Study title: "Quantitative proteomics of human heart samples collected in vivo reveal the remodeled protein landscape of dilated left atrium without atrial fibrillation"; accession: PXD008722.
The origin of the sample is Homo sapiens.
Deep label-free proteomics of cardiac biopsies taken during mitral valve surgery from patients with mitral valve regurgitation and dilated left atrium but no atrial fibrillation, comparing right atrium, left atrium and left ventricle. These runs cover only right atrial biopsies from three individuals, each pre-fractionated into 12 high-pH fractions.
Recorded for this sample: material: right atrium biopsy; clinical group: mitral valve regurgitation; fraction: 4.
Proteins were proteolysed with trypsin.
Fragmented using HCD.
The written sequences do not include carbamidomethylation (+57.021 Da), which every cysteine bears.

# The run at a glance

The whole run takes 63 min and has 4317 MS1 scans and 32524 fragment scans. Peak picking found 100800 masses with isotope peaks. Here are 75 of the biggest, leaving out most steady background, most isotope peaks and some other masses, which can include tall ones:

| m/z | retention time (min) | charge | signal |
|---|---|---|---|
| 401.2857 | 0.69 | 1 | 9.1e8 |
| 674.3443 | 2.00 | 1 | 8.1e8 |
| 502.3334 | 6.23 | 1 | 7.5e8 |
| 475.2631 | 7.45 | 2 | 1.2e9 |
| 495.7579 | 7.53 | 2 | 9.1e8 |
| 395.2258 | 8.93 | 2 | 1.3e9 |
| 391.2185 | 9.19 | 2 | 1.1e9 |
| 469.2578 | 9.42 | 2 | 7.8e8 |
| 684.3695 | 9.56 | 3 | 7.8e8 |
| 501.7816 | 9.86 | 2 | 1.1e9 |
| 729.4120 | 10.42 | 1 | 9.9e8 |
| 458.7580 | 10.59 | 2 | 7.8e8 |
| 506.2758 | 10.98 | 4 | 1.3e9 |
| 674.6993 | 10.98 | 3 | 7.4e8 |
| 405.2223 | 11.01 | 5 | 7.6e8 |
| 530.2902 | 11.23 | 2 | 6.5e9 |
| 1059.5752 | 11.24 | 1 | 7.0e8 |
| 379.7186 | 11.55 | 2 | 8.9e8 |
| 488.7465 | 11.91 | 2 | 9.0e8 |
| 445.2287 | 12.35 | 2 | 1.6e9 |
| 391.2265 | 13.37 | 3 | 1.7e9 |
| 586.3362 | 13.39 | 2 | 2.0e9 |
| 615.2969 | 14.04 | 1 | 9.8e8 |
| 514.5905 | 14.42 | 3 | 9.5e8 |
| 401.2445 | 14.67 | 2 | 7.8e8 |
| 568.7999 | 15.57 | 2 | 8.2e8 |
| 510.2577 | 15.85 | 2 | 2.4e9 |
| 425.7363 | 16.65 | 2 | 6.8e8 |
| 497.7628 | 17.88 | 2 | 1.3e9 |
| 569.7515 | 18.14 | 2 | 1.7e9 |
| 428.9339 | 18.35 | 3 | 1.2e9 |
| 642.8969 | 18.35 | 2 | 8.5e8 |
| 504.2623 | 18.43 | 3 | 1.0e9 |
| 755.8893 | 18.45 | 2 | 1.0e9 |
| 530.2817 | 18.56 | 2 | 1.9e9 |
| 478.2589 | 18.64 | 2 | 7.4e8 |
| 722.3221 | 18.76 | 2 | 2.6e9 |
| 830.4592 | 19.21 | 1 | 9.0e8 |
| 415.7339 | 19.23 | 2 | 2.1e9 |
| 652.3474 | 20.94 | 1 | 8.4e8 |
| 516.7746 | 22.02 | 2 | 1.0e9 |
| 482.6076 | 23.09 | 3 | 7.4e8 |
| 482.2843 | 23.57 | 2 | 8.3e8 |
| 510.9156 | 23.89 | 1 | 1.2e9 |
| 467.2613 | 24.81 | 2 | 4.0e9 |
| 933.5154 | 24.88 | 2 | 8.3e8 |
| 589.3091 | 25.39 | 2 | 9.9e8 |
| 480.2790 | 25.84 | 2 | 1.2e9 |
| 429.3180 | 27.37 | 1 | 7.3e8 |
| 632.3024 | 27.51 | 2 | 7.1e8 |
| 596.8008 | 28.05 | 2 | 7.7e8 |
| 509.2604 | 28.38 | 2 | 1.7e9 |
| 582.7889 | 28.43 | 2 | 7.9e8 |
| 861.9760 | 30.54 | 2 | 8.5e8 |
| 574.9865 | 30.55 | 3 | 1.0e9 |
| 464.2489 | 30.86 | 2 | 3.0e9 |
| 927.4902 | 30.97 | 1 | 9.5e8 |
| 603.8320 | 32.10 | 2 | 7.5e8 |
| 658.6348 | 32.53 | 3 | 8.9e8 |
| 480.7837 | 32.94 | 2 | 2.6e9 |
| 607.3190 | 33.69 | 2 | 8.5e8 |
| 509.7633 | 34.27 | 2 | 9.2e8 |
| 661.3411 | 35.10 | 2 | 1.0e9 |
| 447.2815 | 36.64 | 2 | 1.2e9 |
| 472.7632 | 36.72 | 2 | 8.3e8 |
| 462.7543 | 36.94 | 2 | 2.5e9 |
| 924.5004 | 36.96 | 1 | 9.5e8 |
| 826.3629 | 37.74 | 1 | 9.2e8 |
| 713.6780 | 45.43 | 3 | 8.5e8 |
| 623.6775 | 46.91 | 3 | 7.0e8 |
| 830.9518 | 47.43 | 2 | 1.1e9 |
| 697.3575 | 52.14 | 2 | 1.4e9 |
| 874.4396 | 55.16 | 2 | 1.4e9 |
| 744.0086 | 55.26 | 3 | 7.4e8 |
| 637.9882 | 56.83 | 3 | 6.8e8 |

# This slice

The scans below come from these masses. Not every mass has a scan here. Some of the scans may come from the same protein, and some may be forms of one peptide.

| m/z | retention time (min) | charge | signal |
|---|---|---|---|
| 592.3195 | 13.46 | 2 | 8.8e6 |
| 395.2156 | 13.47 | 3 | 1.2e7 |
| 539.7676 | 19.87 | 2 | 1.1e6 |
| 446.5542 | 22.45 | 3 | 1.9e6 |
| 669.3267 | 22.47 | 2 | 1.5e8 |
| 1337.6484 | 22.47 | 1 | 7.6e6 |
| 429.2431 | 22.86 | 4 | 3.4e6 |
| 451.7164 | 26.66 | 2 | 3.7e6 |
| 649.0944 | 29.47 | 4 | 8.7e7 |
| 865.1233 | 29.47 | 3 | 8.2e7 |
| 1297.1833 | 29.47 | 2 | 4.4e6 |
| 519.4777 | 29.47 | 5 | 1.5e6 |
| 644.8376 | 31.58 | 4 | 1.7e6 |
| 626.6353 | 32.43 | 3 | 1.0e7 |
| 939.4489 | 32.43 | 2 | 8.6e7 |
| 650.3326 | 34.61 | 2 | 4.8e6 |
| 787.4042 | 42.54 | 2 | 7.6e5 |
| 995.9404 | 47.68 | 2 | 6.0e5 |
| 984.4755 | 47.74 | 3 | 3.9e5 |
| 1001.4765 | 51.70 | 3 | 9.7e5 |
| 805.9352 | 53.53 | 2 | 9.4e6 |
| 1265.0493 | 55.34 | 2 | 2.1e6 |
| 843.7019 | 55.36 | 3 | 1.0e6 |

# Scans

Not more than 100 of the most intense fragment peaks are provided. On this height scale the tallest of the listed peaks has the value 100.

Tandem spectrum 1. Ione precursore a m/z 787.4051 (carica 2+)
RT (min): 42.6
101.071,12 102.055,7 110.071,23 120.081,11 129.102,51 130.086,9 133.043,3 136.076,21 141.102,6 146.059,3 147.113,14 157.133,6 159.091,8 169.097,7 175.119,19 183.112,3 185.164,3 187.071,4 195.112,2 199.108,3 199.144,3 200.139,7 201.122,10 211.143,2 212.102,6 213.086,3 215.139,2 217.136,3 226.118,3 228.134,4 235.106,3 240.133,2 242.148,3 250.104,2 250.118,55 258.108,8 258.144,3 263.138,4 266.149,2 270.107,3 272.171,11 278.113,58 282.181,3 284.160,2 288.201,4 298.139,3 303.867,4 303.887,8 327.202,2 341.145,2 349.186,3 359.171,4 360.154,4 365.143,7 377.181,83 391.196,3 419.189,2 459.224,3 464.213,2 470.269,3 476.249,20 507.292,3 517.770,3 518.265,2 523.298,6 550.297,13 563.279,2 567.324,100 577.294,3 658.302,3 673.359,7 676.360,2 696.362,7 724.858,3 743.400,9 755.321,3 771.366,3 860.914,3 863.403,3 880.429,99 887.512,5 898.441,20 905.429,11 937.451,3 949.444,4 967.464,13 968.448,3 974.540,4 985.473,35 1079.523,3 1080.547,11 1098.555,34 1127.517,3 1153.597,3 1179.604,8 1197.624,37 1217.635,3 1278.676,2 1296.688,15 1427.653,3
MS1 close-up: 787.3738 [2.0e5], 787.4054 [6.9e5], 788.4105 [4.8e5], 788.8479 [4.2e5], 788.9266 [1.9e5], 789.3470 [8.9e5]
Peak annotations: [(567.324, "y5"), (880.429, "y7-H2O"), (377.181, "b3"), (278.113, "b2"), (250.118, "a2"), (1197.624, "y10"), (985.473, "y8"), (1098.555, "y9"), (136.076, "immonium Y"), (898.441, "y7"), (476.249, "b4"), (175.119, "y1"), (1296.688, "y11"), (967.464, "y8-H2O"), (550.297, "y5-NH3"), (1080.547, "y9-H2O"), (272.171, "y2"), (201.122, "internal-LS"), (1179.604, "y10-H2O"), (159.091, "immonium W"), (696.362, "y6"), (102.055, "immonium E"), (360.154, "b3-NH3"), (359.171, "b3-H2O"), (263.138, "internal-YV"), (349.186, "a3"), (470.269, "y4"), (459.224, "b4-NH3"), (199.108, "internal-PT"), (183.112, "internal-LS-H2O"), (199.144, "internal-VV"), (968.448, "y8-NH3"), (1278.676, "y11-H2O"), (676.360, "b6"), (195.112, "internal-PP")]
Proposed peptide: NYVVLSW[Oxidation]EPPTPR
Est. probability: 90%
Source protein: Myomesin-2 (MYOM2, P54296)

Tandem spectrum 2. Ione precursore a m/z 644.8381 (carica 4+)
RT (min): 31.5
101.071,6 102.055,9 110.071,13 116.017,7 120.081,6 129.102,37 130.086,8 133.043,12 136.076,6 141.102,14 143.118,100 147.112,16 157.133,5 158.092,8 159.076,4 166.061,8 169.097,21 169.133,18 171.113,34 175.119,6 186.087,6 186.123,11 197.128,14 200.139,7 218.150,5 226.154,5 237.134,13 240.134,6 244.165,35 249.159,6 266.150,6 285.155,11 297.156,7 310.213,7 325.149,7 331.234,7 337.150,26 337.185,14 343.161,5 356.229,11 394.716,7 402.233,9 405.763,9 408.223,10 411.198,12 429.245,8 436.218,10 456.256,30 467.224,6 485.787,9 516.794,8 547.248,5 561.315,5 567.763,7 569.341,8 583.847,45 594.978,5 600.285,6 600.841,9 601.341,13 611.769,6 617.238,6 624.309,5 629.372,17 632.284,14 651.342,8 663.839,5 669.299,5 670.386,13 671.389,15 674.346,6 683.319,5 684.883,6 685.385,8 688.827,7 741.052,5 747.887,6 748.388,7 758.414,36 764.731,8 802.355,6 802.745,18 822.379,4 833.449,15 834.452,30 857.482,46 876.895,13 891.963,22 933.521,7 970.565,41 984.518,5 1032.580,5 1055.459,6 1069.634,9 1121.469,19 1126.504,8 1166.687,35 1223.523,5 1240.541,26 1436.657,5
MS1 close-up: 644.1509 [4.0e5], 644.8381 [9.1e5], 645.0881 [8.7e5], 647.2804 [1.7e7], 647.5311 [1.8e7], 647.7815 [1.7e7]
Peak annotations: [(143.118, "a2"), (857.482, "y8"), (583.847, "y11++"), (970.565, "y9"), (129.102, "y1-H2O"), (758.414, "y7"), (1166.687, "y11"), (171.113, "b2"), (456.256, "internal-VEAR"), (891.963, "y17++"), (802.745, "y24+++"), (629.372, "y6"), (147.112, "y1"), (285.155, "b3"), (485.787, "y9++"), (102.055, "immonium E"), (1069.634, "y10"), (402.233, "y4"), (429.245, "y8++"), (130.086, "y1-NH3"), (764.731, "y23+++"), (310.213, "internal-PVL"), (325.149, "internal-AN[Ammonia-loss]GV"), (617.238, "internal-PSDTSE"), (741.052, "y22+++"), (984.518, "y19++"), (594.978, "y17+++")]
Proposed peptide: AVNAN[Ammonia-loss]GVGKPSDTSEPVLVEARPGTK
Est. probability: 60%
Could also be: AVN[Ammonia-loss]ANGVGKPSDTSEPVLVEARPGTK (prob. 10%)
Positional isomers that this scan does not fully resolve.
Source protein: Myomesin-2 (MYOM2, P54296), if the peptide is right

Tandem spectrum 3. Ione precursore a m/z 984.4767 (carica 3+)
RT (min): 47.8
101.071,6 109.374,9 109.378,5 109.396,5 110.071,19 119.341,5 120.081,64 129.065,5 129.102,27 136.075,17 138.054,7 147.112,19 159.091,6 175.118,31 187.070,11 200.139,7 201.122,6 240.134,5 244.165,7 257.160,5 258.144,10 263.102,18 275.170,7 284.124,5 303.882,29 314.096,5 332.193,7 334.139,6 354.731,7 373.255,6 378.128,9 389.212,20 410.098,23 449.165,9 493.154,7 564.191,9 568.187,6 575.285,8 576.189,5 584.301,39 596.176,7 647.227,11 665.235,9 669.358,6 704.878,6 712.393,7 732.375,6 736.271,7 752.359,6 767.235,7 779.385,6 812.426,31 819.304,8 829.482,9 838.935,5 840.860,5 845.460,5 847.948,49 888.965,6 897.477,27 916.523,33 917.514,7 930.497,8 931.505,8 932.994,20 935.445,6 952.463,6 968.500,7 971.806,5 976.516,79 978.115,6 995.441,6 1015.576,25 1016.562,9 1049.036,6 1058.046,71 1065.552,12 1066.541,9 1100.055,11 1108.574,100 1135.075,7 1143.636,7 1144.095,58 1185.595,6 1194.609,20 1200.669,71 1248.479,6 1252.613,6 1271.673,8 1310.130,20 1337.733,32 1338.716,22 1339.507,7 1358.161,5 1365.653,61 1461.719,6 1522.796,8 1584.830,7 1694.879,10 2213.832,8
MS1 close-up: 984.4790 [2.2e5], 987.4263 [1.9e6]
Peak annotations: [(1108.574, "y22++"), (976.516, "y20++"), (1200.669, "y12"), (1058.046, "y21++"), (120.081, "immonium F"), (1144.095, "y23++"), (847.948, "y17++"), (916.523, "y9"), (1337.733, "y13"), (175.118, "y1"), (812.426, "y16++"), (897.477, "y18++"), (1015.576, "y10"), (1194.609, "y24++"), (932.994, "y19++"), (110.071, "immonium H"), (263.102, "internal-DF"), (136.075, "immonium Y"), (1100.055, "y22-NH3++"), (647.227, "b6-H2O"), (187.070, "b2"), (258.144, "internal-SAV"), (1694.879, "y17"), (449.165, "b4"), (829.482, "y8"), (378.128, "internal-DFD"), (665.235, "b6"), (564.191, "b5"), (1522.796, "y15"), (819.304, "b8-H2O"), (1143.636, "y11"), (736.271, "b7"), (1135.075, "y23-H2O++"), (493.154, "internal-DFDD"), (1049.036, "y21-H2O++"), (888.965, "y18-NH3++"), (373.255, "y3"), (101.071, "immonium Q"), (1185.595, "y24-H2O++"), (704.878, "y14++"), (669.358, "y13++"), (334.139, "b3"), (240.134, "internal-SAV-H2O"), (838.935, "y17-H2O++"), (257.160, "y2-NH3")]
Proposed peptide: ADFDDTATYSAVATNAHGQVSTNAAVVVR
Est. probability: 99%
Source protein: Myomesin-2 (MYOM2, P54296)

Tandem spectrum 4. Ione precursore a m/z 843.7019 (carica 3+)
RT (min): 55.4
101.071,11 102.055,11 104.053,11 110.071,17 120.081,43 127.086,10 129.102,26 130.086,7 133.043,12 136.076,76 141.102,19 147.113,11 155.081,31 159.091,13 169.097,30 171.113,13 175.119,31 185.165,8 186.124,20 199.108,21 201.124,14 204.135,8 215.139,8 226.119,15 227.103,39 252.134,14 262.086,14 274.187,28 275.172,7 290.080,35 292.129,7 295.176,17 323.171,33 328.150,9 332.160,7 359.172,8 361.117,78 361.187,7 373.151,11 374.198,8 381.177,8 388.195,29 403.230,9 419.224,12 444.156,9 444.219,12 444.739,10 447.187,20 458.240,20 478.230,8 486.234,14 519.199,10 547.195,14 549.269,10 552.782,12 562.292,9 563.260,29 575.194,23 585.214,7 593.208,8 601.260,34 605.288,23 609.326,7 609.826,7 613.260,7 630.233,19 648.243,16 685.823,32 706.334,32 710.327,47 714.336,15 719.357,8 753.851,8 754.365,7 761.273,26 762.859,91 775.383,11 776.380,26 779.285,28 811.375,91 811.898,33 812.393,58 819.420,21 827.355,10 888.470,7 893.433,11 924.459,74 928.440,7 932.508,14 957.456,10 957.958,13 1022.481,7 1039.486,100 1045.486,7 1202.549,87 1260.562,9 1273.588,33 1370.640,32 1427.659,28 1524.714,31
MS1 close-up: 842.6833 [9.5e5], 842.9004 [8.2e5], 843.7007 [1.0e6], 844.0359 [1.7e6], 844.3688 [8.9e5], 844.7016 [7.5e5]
Peak annotations: [(1039.486, "y8"), (811.375, "y6"), (762.859, "y13++"), (1202.549, "y9"), (361.117, "b3"), (136.076, "immonium Y"), (924.459, "y7"), (710.327, "y5"), (120.081, "immonium F"), (227.103, "internal-PE"), (290.080, "b2"), (601.260, "internal-PGPAYD"), (1273.588, "y10"), (323.171, "internal-PGPA"), (685.823, "y11++"), (1370.640, "y11"), (155.081, "internal-PG"), (175.119, "y1"), (1524.714, "y13"), (169.097, "internal-PA"), (563.260, "y4"), (274.187, "y2"), (779.285, "b6"), (1427.659, "y12"), (761.273, "b6-H2O"), (199.108, "internal-PE-CO"), (447.187, "internal-PAYD"), (141.102, "internal-PA-CO"), (630.233, "b5-H2O"), (648.243, "b5"), (226.119, "internal-GPA"), (714.336, "y12++"), (252.134, "internal-PGP"), (262.086, "a2"), (547.195, "b4"), (486.234, "internal-PGPAY"), (159.091, "immonium W"), (133.043, "a1"), (102.055, "immonium E"), (104.053, "immonium M"), (549.269, "internal-PEPGPA"), (519.199, "a4"), (127.086, "internal-PG-CO"), (403.230, "y3"), (753.851, "y13-H2O++"), (215.139, "internal-LT"), (478.230, "internal-PEPGP"), (381.177, "internal-PEPG"), (359.172, "internal-AWT"), (332.160, "internal-PAY")]
Proposed peptide: CEAWTMPEPGPAYDLTFCEVR
Est. probability: 99%
Source protein: Myomesin-2 (MYOM2, P54296)

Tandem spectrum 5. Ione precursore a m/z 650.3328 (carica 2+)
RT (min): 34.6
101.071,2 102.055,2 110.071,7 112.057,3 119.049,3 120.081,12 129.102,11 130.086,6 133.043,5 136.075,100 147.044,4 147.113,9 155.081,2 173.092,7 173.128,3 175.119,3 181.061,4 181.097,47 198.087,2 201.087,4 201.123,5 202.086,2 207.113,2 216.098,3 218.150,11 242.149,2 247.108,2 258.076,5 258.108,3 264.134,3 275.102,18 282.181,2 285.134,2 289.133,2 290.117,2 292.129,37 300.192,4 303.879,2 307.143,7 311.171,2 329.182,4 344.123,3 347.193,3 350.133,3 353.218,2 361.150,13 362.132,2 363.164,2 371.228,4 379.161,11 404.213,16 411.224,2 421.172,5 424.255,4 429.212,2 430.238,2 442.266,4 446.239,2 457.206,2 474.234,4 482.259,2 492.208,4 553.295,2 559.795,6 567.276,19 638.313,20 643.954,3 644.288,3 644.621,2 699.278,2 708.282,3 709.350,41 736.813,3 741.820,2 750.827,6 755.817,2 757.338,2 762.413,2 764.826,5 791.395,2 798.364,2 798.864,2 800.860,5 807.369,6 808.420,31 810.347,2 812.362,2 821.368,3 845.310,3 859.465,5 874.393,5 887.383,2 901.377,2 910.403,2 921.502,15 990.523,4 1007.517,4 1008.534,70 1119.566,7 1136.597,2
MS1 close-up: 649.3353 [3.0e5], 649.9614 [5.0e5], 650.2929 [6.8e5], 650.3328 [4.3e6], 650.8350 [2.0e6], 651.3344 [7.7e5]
Peak annotations: [(136.075, "immonium Y"), (1008.534, "y10"), (709.350, "y7"), (292.129, "b2"), (808.420, "y8"), (638.313, "y6"), (567.276, "y5"), (275.102, "b2-NH3"), (404.213, "y4"), (921.502, "y9"), (361.150, "b3-H2O"), (129.102, "y1-H2O"), (379.161, "b3"), (218.150, "y2"), (147.113, "y1"), (1119.566, "y11-NH3"), (173.092, "internal-EA-CO"), (130.086, "y1-NH3"), (559.795, "y11-H2O++"), (421.172, "internal-AYGE"), (201.123, "y2-NH3"), (474.234, "b4-H2O"), (201.087, "internal-EA"), (990.523, "y10-H2O"), (300.192, "internal-SLV"), (329.182, "y3-H2O"), (371.228, "internal-SLVA"), (347.193, "y3"), (350.133, "internal-YGE"), (258.108, "internal-GEA"), (264.134, "a2"), (216.098, "internal-QS"), (102.055, "immonium E"), (791.395, "y8-NH3"), (101.071, "immonium Q"), (198.087, "internal-QS-H2O"), (362.132, "b3-NH3"), (282.181, "internal-SLV-H2O"), (242.149, "internal-VAA"), (1136.597, "y11"), (363.164, "internal-AAYG")]
Proposed peptide: YQSLVAAYGEAK
Est. probability: 99%
Source protein: Myomesin-2 (MYOM2, P54296)

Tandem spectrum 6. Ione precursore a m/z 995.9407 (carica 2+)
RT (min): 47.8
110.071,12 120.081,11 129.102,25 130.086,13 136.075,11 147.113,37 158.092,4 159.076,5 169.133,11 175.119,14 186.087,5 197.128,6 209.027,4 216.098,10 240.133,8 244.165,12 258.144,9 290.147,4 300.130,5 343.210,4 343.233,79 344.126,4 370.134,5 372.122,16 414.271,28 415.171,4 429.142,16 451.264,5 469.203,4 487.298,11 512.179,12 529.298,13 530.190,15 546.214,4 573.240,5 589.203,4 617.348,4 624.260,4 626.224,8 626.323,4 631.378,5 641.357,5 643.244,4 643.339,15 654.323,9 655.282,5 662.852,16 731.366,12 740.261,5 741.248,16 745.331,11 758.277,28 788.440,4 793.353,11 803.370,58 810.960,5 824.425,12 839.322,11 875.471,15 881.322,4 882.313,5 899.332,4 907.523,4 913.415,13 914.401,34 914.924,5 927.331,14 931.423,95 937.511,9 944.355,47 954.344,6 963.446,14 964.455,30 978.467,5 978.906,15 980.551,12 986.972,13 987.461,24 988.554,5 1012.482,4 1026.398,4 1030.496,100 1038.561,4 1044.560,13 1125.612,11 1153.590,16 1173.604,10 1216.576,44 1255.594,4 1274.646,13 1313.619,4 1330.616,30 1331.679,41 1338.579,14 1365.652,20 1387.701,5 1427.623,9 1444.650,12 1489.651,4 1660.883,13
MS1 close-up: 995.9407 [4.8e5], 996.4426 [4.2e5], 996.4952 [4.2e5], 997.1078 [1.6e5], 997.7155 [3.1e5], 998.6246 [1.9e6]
Peak annotations: [(1030.496, "y9"), (931.423, "y8"), (343.233, "y3"), (803.370, "y7"), (944.355, "b8-NH3"), (1216.576, "y10"), (147.113, "y1"), (914.401, "y8-NH3"), (1330.616, "y11"), (758.277, "b7-NH3"), (414.271, "y4"), (129.102, "y1-H2O"), (643.339, "y6"), (130.086, "y1-NH3"), (529.298, "y5"), (913.415, "y8-H2O"), (1444.650, "y12"), (793.353, "y14-NH3++"), (169.133, "internal-PV-CO"), (216.098, "internal-TN"), (1427.623, "y12-NH3"), (258.144, "internal-VGT"), (240.133, "internal-VGT-H2O"), (197.128, "internal-PV"), (159.076, "internal-GT"), (643.244, "b6-H2O"), (1012.482, "y9-H2O"), (415.171, "internal-NNW")]
Proposed peptide: CEVGTNNWVQCNDAPVK
Est. probability: 99%
Source protein: Myomesin-2 (MYOM2, P54296)

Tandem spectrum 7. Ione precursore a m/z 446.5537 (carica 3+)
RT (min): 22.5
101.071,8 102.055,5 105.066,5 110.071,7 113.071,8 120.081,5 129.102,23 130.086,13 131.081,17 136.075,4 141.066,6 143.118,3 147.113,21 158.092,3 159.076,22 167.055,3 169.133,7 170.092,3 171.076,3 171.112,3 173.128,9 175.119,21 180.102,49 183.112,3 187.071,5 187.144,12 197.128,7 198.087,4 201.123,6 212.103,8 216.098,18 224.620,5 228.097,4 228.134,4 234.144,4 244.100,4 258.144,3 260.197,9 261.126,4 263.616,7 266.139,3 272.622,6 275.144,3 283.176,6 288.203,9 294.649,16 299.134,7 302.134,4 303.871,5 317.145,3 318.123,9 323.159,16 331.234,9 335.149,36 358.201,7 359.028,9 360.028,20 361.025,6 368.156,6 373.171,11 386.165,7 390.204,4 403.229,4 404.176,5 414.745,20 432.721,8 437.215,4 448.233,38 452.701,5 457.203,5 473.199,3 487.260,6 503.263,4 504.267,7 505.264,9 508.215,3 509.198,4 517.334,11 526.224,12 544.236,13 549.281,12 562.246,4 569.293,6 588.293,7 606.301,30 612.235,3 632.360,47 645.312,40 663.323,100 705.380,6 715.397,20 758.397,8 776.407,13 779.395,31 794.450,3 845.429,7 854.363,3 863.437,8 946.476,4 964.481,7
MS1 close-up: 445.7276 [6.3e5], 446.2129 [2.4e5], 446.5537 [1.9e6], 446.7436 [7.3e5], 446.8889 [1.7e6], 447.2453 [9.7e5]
Peak annotations: [(663.323, "y6"), (645.312, "y6-H2O"), (448.233, "y3"), (335.149, "y2"), (606.301, "y5"), (159.076, "b2"), (175.119, "y1"), (216.098, "internal-SQ"), (131.081, "a2"), (323.159, "y6-H2O++"), (294.649, "y5-H2O++"), (544.236, "b6-H2O"), (776.407, "y7"), (549.281, "y4"), (318.123, "y2-NH3"), (173.128, "internal-SL-CO"), (758.397, "y7-H2O"), (101.071, "immonium Q"), (863.437, "y8"), (845.429, "y8-H2O"), (588.293, "y5-H2O"), (299.134, "internal-SQT-H2O"), (964.481, "y9"), (141.066, "b2-H2O"), (201.123, "internal-SL"), (404.176, "internal-SSQT"), (457.203, "b5-H2O"), (224.620, "y3++"), (946.476, "y9-H2O"), (562.246, "b6"), (228.097, "b3-H2O"), (228.134, "internal-LGG"), (198.087, "internal-SQ-H2O"), (171.112, "internal-LG"), (158.092, "y1-NH3"), (317.145, "internal-SQT"), (266.139, "y4-H2O++"), (258.144, "internal-SLG"), (275.144, "y4++"), (183.112, "internal-SL-H2O"), (143.118, "internal-LG-CO")]
Proposed peptide: ASSQTSLGGTICR
Est. probability: 99%
Source protein: Myomesin-2 (MYOM2, P54296)

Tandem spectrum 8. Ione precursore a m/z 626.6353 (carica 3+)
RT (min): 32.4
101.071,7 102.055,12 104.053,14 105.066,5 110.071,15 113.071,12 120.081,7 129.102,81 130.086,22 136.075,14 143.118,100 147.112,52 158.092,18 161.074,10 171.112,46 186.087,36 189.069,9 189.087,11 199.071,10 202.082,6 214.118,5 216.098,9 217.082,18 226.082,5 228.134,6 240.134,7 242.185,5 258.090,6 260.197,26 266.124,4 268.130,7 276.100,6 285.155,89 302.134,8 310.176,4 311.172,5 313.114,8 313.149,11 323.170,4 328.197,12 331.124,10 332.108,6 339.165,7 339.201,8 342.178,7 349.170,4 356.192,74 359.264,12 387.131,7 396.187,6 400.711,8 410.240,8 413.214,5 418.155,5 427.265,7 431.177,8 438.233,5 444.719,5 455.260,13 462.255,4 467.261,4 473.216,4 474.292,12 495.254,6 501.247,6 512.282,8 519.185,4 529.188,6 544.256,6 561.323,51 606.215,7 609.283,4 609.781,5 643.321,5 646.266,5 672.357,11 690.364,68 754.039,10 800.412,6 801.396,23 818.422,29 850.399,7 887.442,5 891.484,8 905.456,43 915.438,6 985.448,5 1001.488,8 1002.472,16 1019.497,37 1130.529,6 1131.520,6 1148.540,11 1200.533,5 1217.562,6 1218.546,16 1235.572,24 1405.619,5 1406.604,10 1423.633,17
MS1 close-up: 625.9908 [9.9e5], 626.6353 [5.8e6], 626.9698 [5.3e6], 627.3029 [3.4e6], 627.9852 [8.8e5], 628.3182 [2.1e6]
Peak annotations: [(143.118, "a2"), (285.155, "b3"), (129.102, "y1-H2O"), (356.192, "b4"), (690.364, "y6"), (147.112, "y1"), (561.323, "y5"), (171.112, "b2"), (905.456, "y8"), (1019.497, "y9"), (186.087, "internal-NA"), (818.422, "y7"), (260.197, "y2"), (1235.572, "y11"), (801.396, "y7-NH3"), (130.086, "y1-NH3"), (158.092, "internal-NA-CO"), (217.082, "internal-SE"), (1423.633, "y13"), (1218.546, "y11-NH3"), (1002.472, "y9-NH3"), (104.053, "immonium M"), (455.260, "b5"), (102.055, "immonium E"), (328.197, "a4"), (474.292, "y4"), (359.264, "y3"), (1148.540, "y10"), (672.357, "y6-H2O"), (189.087, "internal-SE-CO"), (1406.604, "y13-NH3"), (331.124, "internal-SEN"), (199.071, "internal-SE-H2O"), (161.074, "internal-GM-CO"), (189.069, "internal-GM"), (216.098, "internal-SQ"), (313.114, "internal-SEN-H2O"), (512.282, "b6"), (1001.488, "y9-H2O"), (431.177, "internal-ESDV"), (400.711, "y7-H2O++"), (302.134, "internal-SDV"), (427.265, "a5"), (268.130, "b3-NH3"), (101.071, "immonium Q"), (342.178, "internal-NAVG"), (339.165, "b4-NH3"), (202.082, "internal-NS"), (1131.520, "y10-NH3"), (800.412, "y7-H2O"), (276.100, "internal-GMS"), (1217.562, "y11-H2O"), (501.247, "y9-H2O++"), (495.254, "b6-NH3"), (258.090, "internal-GMS-H2O"), (228.134, "internal-AVG"), (1130.529, "y10-H2O"), (332.108, "internal-ESD"), (242.185, "y2-H2O"), (418.155, "internal-SENS"), (887.442, "y8-H2O"), (643.321, "b7"), (609.781, "y11-NH3++"), (438.233, "b5-NH3"), (1405.619, "y13-H2O"), (214.118, "internal-VN"), (444.719, "y8-NH3++"), (609.283, "y11-H2O++")]
Proposed peptide: AVNAVGMSENSQESDVIK
Est. probability: 99%
Source protein: Myomesin-2 (MYOM2, P54296)

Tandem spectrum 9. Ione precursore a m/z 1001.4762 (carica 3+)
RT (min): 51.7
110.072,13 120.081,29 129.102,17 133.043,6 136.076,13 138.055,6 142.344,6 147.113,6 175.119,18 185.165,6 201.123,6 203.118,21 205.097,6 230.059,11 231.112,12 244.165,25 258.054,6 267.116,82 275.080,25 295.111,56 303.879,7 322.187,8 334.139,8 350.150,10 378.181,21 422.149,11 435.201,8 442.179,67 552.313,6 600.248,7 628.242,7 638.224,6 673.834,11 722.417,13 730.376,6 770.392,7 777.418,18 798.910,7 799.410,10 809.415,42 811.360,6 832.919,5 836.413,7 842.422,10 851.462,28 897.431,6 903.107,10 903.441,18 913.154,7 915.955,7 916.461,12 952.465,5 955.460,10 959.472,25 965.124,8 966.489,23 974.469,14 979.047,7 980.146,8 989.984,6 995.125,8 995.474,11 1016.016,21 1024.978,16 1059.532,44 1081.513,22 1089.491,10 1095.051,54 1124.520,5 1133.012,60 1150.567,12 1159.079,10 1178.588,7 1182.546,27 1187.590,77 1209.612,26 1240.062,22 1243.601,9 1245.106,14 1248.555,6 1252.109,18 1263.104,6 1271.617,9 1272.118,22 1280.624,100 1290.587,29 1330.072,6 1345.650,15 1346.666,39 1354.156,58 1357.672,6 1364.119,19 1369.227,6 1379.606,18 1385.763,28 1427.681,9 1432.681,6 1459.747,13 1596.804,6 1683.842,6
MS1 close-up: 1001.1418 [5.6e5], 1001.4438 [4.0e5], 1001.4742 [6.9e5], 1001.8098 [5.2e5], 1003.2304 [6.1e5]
Peak annotations: [(1280.624, "y23++"), (267.116, "a2"), (1187.590, "y21++"), (442.179, "b3"), (1354.156, "y24++"), (295.111, "b2"), (1095.051, "y19++"), (1059.532, "y18++"), (1346.666, "y11"), (120.081, "immonium F"), (851.462, "y7"), (1209.612, "y10"), (959.472, "y16++"), (966.489, "y8"), (1081.513, "y9"), (1272.118, "y23-NH3++"), (378.181, "b3-CH4SO"), (1016.016, "y17++"), (175.119, "y1"), (903.441, "y24+++ iso1"), (1252.109, "y22++"), (1345.650, "y24-NH3++"), (110.072, "immonium H"), (136.076, "immonium Y"), (722.417, "y6"), (1459.747, "y12"), (1150.567, "y20-NH3++"), (916.461, "y15++ iso1"), (231.112, "b2-CH4SO"), (673.834, "y11++"), (995.474, "precursor-NH3+++"), (842.422, "y14++"), (1159.079, "y20++"), (903.107, "y24+++"), (799.410, "y13++ iso1"), (1271.617, "y23-H2O++"), (1427.681, "y25++"), (1243.601, "y22-NH3++"), (435.201, "b4-CH4SO"), (334.139, "internal-FGE"), (628.242, "b5"), (798.910, "y13++"), (600.248, "a5"), (915.955, "y15++"), (1178.588, "y21-H2O++"), (205.097, "internal-FG"), (1596.804, "y13"), (1683.842, "y14"), (730.376, "y12++"), (552.313, "y4"), (201.123, "internal-SL")]
Proposed peptide: M[Oxidation]FFGEGQASLSFSHLHKDDEGLYTLR at M+1
Est. probability: 99%
Source protein: Myomesin-2 (MYOM2, P54296)

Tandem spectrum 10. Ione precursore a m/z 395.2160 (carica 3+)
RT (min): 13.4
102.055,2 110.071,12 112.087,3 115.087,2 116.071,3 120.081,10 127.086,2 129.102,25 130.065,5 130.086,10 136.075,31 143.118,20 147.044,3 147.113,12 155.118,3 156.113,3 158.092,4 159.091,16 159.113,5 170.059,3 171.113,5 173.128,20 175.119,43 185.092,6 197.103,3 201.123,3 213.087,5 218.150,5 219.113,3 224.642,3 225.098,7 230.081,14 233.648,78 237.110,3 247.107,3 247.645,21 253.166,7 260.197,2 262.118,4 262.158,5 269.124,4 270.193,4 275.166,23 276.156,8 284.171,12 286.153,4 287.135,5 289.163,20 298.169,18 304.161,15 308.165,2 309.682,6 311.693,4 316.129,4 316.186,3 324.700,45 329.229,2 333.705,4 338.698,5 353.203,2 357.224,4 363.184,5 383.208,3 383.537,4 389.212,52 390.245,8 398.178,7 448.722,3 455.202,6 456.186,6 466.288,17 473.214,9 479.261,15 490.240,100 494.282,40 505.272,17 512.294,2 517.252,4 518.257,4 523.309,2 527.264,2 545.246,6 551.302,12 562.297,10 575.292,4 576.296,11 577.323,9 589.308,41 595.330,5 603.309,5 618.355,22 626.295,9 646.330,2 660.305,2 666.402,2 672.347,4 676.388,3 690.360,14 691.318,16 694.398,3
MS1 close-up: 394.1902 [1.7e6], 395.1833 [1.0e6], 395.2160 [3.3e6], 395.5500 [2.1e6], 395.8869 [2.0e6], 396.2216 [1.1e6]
Peak annotations: [(490.240, "y3"), (389.212, "precursor-H2O+++"), (175.119, "y1"), (589.308, "y4"), (494.282, "b4"), (247.645, "b4++"), (289.163, "b5-H2O++"), (173.128, "internal-TV-CO"), (298.169, "b5++"), (466.288, "a4"), (159.091, "immonium W"), (304.161, "y2"), (690.360, "y5"), (110.071, "immonium H"), (577.323, "b5-H2O"), (473.214, "y3-NH3"), (253.166, "b2-NH3"), (225.098, "internal-SH"), (338.698, "b6-H2O++"), (595.330, "b5"), (287.135, "y2-NH3"), (270.193, "b2"), (672.347, "y5-H2O"), (286.153, "y2-H2O"), (357.224, "b3"), (316.129, "internal-WE"), (158.092, "y1-NH3"), (237.110, "y3-NH3++"), (112.087, "immonium R-NH3"), (197.103, "internal-SH-CO"), (676.388, "b6-H2O"), (201.123, "internal-TV"), (448.722, "y7-H2O++"), (694.398, "b6"), (666.402, "a6"), (329.229, "a3"), (527.264, "y8-NH3++"), (127.086, "b2-NH3++"), (102.055, "immonium E")]
Proposed peptide: LRSHTVWER
Est. probability: 99%
Source protein: Myomesin-2 (MYOM2, P54296)

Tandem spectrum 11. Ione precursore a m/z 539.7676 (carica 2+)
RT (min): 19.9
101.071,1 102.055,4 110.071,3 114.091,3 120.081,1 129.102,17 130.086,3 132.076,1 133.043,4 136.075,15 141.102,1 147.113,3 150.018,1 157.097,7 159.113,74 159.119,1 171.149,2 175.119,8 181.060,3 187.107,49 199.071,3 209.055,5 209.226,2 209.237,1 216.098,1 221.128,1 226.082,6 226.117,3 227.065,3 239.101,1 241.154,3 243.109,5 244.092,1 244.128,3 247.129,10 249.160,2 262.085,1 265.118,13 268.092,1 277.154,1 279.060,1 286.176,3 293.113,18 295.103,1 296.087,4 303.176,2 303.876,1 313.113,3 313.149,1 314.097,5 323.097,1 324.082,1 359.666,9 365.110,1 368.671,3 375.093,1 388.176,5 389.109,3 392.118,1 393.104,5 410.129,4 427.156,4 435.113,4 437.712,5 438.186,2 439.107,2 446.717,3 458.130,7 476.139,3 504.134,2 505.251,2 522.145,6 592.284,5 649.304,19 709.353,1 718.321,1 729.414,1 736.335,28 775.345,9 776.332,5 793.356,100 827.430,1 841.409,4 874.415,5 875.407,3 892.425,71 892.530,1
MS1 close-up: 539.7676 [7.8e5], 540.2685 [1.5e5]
Peak annotations: [(793.356, "y7"), (159.113, "a2"), (892.425, "y8"), (187.107, "b2"), (736.335, "y6"), (649.304, "y5"), (129.102, "internal-VG-CO"), (359.666, "y6-H2O++"), (775.345, "y7-H2O"), (175.119, "y1"), (157.097, "internal-VG"), (776.332, "y7-NH3"), (437.712, "y8-H2O++"), (592.284, "y4"), (874.415, "y8-H2O"), (388.176, "y7-H2O++"), (244.128, "internal-VGS"), (446.717, "y8++"), (286.176, "b3"), (226.117, "internal-VGS-H2O"), (875.407, "y8-NH3"), (368.671, "y6++"), (303.176, "y2"), (505.251, "y3"), (718.321, "y6-H2O"), (101.071, "immonium Q")]
Proposed peptide: SVVGSGSW[Oxidation]QR
Est. probability: 90%
Source protein: Myomesin-2 (MYOM2, P54296)

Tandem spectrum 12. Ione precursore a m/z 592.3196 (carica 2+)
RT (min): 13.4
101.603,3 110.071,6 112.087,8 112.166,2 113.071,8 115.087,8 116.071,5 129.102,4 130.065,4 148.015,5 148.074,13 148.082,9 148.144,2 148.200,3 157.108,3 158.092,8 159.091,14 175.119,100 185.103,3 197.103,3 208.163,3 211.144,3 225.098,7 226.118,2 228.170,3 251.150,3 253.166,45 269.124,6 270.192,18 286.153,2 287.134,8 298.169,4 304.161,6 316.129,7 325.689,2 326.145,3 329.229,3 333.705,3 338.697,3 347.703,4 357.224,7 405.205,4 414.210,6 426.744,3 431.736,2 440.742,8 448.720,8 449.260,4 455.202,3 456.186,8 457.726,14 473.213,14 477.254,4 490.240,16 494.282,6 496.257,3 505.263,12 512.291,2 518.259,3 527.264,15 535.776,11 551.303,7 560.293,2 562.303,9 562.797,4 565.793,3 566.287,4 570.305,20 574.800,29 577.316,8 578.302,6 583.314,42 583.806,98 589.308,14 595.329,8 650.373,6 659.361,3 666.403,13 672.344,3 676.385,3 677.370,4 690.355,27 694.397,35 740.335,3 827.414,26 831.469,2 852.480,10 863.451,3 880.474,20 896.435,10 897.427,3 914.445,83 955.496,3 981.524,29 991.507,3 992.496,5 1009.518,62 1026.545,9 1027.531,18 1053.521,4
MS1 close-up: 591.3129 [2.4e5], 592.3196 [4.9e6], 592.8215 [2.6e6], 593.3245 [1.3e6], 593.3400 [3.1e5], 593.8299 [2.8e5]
The same neutral mass as scan 10, at another charge and at about the same time. Shared peaks include scan 10's b5, b5++, b6, y1, y2, y3, y4 and y5.
Peak annotations: [(175.119, "y1"), (583.806, "precursor-NH3++"), (914.445, "y7"), (1009.518, "b8"), (253.166, "b2-NH3"), (583.314, "precursor-H2O++"), (694.397, "b6"), (981.524, "a8"), (690.355, "y5"), (827.414, "y6"), (880.474, "b7"), (270.192, "b2"), (490.240, "y3"), (527.264, "y8-NH3++"), (589.308, "y4"), (473.213, "y3-NH3"), (159.091, "immonium W"), (457.726, "y7++"), (666.403, "a6"), (505.263, "b8++"), (535.776, "y8++"), (852.480, "a7"), (896.435, "y7-H2O"), (158.092, "y1-NH3"), (577.316, "b5-H2O"), (448.720, "y7-H2O++"), (112.087, "immonium R-NH3"), (595.329, "b5"), (287.134, "y2-NH3"), (440.742, "b7++"), (316.129, "internal-WE"), (357.224, "b3"), (225.098, "internal-SH"), (494.282, "b4"), (110.071, "immonium H"), (304.161, "y2"), (414.210, "y6++"), (578.302, "b5-NH3"), (992.496, "b8-NH3"), (347.703, "b6++"), (405.205, "y6-H2O++"), (677.370, "b6-NH3"), (477.254, "b4-NH3"), (1053.521, "y8-NH3"), (298.169, "b5++"), (676.385, "b6-H2O"), (672.344, "y5-H2O"), (897.427, "y7-NH3"), (338.697, "b6-H2O++"), (329.229, "a3"), (863.451, "b7-NH3"), (157.108, "y1-H2O"), (496.257, "b8-H2O++"), (991.507, "b8-H2O"), (197.103, "internal-SH-CO"), (326.145, "internal-SHT"), (431.736, "b7-H2O++"), (286.153, "y2-H2O")]
Proposed peptide: LRSHTVWER
Est. probability: 99%
Source protein: Myomesin-2 (MYOM2, P54296)

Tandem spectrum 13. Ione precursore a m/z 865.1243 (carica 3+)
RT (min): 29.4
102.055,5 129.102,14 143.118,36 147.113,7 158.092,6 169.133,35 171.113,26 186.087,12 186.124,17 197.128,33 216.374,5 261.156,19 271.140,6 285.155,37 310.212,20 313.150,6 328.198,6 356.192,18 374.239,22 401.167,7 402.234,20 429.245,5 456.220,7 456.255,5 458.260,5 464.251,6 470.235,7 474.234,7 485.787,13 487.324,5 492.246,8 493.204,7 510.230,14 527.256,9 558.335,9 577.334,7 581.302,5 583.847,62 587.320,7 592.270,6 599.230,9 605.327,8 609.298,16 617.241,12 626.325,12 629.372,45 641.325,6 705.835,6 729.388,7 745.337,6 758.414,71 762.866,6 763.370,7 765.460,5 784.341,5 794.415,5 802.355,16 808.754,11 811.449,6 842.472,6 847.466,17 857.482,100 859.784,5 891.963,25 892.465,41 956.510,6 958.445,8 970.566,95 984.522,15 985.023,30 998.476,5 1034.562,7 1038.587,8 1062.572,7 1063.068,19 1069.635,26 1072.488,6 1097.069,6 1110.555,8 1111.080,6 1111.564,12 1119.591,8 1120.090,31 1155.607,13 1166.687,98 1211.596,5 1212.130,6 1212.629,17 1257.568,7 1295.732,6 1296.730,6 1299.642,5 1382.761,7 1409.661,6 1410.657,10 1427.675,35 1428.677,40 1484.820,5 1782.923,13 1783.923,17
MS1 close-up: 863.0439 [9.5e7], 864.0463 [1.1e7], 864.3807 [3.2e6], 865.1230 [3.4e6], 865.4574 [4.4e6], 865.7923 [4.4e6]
Peak annotations: [(857.482, "y8"), (1166.687, "y11"), (970.566, "y9"), (758.414, "y7"), (583.847, "y11++"), (629.372, "y6"), (892.465, "y17++ iso1"), (1428.677, "b15 iso1"), (285.155, "b3"), (143.118, "a2"), (169.133, "internal-PV-CO"), (1427.675, "b15"), (197.128, "internal-PV"), (985.023, "y19++ iso1"), (171.113, "b2"), (1069.635, "y10"), (891.963, "y17++"), (402.234, "y4"), (310.212, "internal-PVL"), (356.192, "b4"), (186.124, "internal-GK"), (1783.923, "y17 iso1"), (609.298, "b7-NH3"), (984.522, "y19++"), (510.230, "b6-NH3"), (129.102, "y1-H2O"), (1782.923, "y17"), (485.787, "y9++"), (626.325, "b7"), (617.241, "internal-PSDTSE"), (186.087, "internal-NA"), (1410.657, "b15-NH3"), (558.335, "y5"), (527.256, "b6"), (1119.591, "y22++"), (1110.555, "b12"), (1382.761, "y13"), (470.235, "b5"), (401.167, "internal-PSDT"), (147.113, "y1"), (1062.572, "y21++"), (763.370, "b16++ iso1"), (271.140, "internal-NGV"), (158.092, "internal-NA-CO"), (328.198, "a4"), (811.449, "b9"), (1409.661, "b15-H2O"), (762.866, "b16++"), (1296.730, "y12 iso1"), (1295.732, "y12"), (1212.130, "y24++"), (1111.080, "y22-NH3++"), (429.245, "y8++"), (456.255, "internal-VEAR"), (794.415, "b9-NH3"), (1211.596, "b13"), (102.055, "immonium E")]
Proposed peptide: AVNANGVGKPSDTSEPVLVEARPGTK
Est. probability: 99%
Source protein: Myomesin-2 (MYOM2, P54296)

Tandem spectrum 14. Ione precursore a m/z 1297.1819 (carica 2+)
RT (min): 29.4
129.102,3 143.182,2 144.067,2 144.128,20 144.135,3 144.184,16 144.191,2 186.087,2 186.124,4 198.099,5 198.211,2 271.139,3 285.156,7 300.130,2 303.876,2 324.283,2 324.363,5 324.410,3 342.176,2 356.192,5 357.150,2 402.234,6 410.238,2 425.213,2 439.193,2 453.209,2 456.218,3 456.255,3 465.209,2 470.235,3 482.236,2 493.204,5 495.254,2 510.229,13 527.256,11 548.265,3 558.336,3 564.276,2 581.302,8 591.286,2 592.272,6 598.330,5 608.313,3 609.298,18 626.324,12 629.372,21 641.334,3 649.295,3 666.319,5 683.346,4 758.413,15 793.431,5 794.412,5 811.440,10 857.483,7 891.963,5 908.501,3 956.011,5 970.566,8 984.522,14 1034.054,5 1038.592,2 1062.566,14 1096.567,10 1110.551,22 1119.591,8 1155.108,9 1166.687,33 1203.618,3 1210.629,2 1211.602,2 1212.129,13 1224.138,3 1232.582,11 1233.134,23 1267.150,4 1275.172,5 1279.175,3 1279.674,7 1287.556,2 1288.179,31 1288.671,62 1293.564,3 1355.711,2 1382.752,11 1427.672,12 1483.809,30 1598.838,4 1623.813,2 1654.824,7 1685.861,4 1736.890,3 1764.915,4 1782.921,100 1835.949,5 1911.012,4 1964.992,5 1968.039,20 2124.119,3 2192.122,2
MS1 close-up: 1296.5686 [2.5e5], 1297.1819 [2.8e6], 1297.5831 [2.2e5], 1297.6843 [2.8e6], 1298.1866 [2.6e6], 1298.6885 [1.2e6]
The same neutral mass as scan 13, at another charge and at about the same time. Recurring here: scan 13's y11, y13, y17, y17++, y19++, y21++, y22++ and y24++.
Peak annotations: [(1782.921, "y17"), (1288.671, "precursor-NH3++"), (1166.687, "y11"), (1288.179, "precursor-H2O++"), (1483.809, "y14"), (1110.551, "b12"), (629.372, "y6"), (1968.039, "y19"), (609.298, "b7-NH3"), (758.413, "y7"), (984.522, "y19++"), (1062.566, "y21++"), (510.229, "b6-NH3"), (1212.129, "y24++"), (1427.672, "b15"), (626.324, "b7"), (1382.752, "y13"), (527.256, "b6"), (811.440, "b9"), (1096.567, "b22++"), (1155.108, "y23++"), (970.566, "y9"), (1119.591, "y22++"), (857.483, "y8"), (285.156, "b3"), (402.234, "y4"), (1034.054, "y20++"), (956.011, "y18++"), (793.431, "b9-H2O"), (891.963, "y17++"), (1964.992, "b20"), (356.192, "b4"), (1835.949, "b19"), (598.330, "a7"), (666.319, "b8-NH3"), (794.412, "b9-NH3"), (1598.838, "y15"), (186.124, "internal-GK"), (683.346, "b8"), (1764.915, "y17-H2O"), (1911.012, "y18"), (1685.861, "y16"), (1224.138, "b25++"), (456.255, "internal-VEAR"), (470.235, "b5"), (608.313, "b7-H2O"), (2124.119, "y21"), (558.336, "y5"), (1736.890, "b18"), (129.102, "y1-H2O"), (1203.618, "y24-NH3++"), (271.139, "internal-NGV"), (908.501, "b10"), (453.209, "b5-NH3"), (342.176, "internal-ANGV"), (357.150, "internal-NANG"), (186.087, "internal-NA"), (1211.602, "b13"), (300.130, "internal-NAN"), (2192.122, "b22")]
Proposed peptide: AVNANGVGKPSDTSEPVLVEARPGTK
Est. probability: 99%
Source protein: Myomesin-2 (MYOM2, P54296)

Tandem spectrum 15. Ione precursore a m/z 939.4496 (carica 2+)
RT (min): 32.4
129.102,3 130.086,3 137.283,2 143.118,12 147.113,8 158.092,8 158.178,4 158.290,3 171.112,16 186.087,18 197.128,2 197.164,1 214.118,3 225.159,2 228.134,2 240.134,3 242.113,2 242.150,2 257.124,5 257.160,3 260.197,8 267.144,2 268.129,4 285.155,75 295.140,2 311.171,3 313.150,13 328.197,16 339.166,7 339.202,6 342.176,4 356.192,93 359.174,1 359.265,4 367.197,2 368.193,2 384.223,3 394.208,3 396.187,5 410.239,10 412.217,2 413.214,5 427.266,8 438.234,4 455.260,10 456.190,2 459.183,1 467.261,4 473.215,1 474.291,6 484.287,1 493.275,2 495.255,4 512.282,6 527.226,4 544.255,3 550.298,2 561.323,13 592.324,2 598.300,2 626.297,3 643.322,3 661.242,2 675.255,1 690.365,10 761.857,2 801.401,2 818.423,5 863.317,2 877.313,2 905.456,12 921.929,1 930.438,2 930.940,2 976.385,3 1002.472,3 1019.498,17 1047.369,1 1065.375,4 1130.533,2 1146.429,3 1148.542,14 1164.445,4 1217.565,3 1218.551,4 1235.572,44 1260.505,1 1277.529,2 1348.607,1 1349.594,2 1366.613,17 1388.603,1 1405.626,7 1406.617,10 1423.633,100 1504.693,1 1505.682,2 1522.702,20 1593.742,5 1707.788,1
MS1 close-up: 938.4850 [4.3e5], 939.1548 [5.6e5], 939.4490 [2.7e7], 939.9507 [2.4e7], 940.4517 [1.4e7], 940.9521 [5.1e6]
The same neutral mass as scan 8, at another charge and at about the same time. The peaks in common include scan 8's y5, y6, y7, y8, y9, y10, y11 and y13.
Peak annotations: [(1423.633, "y13"), (356.192, "b4"), (285.155, "b3"), (1235.572, "y11"), (1522.702, "y14"), (186.087, "internal-NA"), (1019.498, "y9"), (1366.613, "y12"), (171.112, "b2"), (328.197, "a4"), (1148.542, "y10"), (561.323, "y5"), (143.118, "a2"), (905.456, "y8"), (455.260, "b5"), (690.365, "y6"), (1406.617, "y13-NH3"), (427.266, "a5"), (147.113, "y1"), (260.197, "y2"), (158.092, "internal-NA-CO"), (339.166, "b4-NH3"), (1405.626, "y13-H2O"), (512.282, "b6"), (474.291, "y4"), (818.423, "y7"), (1593.742, "y15"), (438.234, "b5-NH3"), (495.255, "b6-NH3"), (268.129, "b3-NH3"), (359.265, "y3"), (1218.551, "y11-NH3"), (342.176, "internal-NAVG"), (130.086, "y1-NH3"), (214.118, "internal-VN"), (257.160, "a3"), (643.322, "b7"), (1002.472, "y9-NH3"), (626.297, "b7-NH3"), (384.223, "internal-VNAV"), (129.102, "y1-H2O"), (1217.565, "y11-H2O"), (930.940, "precursor-NH3++"), (761.857, "y14++"), (1130.533, "y10-H2O"), (801.401, "y7-NH3"), (1505.682, "y14-NH3"), (267.144, "b3-H2O"), (228.134, "internal-AVG"), (1349.594, "y12-NH3"), (930.438, "precursor-H2O++"), (1707.788, "y16"), (1504.693, "y14-H2O"), (359.174, "internal-AVGM"), (1348.607, "y12-H2O"), (459.183, "internal-ENSQ"), (484.287, "a6")]
Proposed peptide: AVNAVGMSENSQESDVIK
Est. probability: 99%
Source protein: Myomesin-2 (MYOM2, P54296)

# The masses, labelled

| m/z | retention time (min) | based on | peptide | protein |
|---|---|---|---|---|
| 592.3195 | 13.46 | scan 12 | LRSHTVWER | MYOM2 |
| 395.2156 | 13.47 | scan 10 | LRSHTVWER | MYOM2 |
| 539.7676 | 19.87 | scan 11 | SVVGSGSW[Oxidation]QR | MYOM2 |
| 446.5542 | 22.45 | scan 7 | ASSQTSLGGTICR | MYOM2 |
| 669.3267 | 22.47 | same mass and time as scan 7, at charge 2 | ASSQTSLGGTICR | MYOM2 |
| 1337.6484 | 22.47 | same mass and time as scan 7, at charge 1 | ASSQTSLGGTICR | MYOM2 |
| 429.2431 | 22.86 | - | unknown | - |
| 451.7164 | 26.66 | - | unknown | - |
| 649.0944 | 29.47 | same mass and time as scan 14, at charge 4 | AVNANGVGKPSDTSEPVLVEARPGTK | MYOM2 |
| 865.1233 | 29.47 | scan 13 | AVNANGVGKPSDTSEPVLVEARPGTK | MYOM2 |
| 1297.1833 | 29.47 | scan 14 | AVNANGVGKPSDTSEPVLVEARPGTK | MYOM2 |
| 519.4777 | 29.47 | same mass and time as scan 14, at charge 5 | AVNANGVGKPSDTSEPVLVEARPGTK | MYOM2 |
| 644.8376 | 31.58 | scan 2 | AVNAN[Ammonia-loss]GVGKPSDTSEPVLVEARPGTK (uncertain) | MYOM2, if the peptide is right |
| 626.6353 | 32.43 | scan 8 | AVNAVGMSENSQESDVIK | MYOM2 |
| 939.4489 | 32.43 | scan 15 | AVNAVGMSENSQESDVIK | MYOM2 |
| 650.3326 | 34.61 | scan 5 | YQSLVAAYGEAK | MYOM2 |
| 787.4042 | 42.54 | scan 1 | NYVVLSW[Oxidation]EPPTPR | MYOM2 |
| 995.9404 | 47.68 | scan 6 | CEVGTNNWVQCNDAPVK | MYOM2 |
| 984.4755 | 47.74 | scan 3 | ADFDDTATYSAVATNAHGQVSTNAAVVVR | MYOM2 |
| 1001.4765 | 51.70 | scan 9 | M[Oxidation]FFGEGQASLSFSHLHKDDEGLYTLR at M+1 | MYOM2 |
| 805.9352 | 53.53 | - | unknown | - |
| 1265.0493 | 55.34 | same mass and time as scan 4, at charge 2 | CEAWTMPEPGPAYDLTFCEVR | MYOM2 |
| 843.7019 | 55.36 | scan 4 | CEAWTMPEPGPAYDLTFCEVR | MYOM2 |

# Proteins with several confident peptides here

- Scans 1, 3, 4, 5, 6, 7, 8, 9, 10, 11, 12, 13, 14 and 15: 11 peptides of Myomesin-2 (MYOM2, P54296). These scans cover residues 57-69, 89-100, 160-168, 219-247, 331-356, 422-438, 525-537, 549-558, 686-703, 805-825 and 889-914 of its 1465 residues. Scan 2 may belong here too.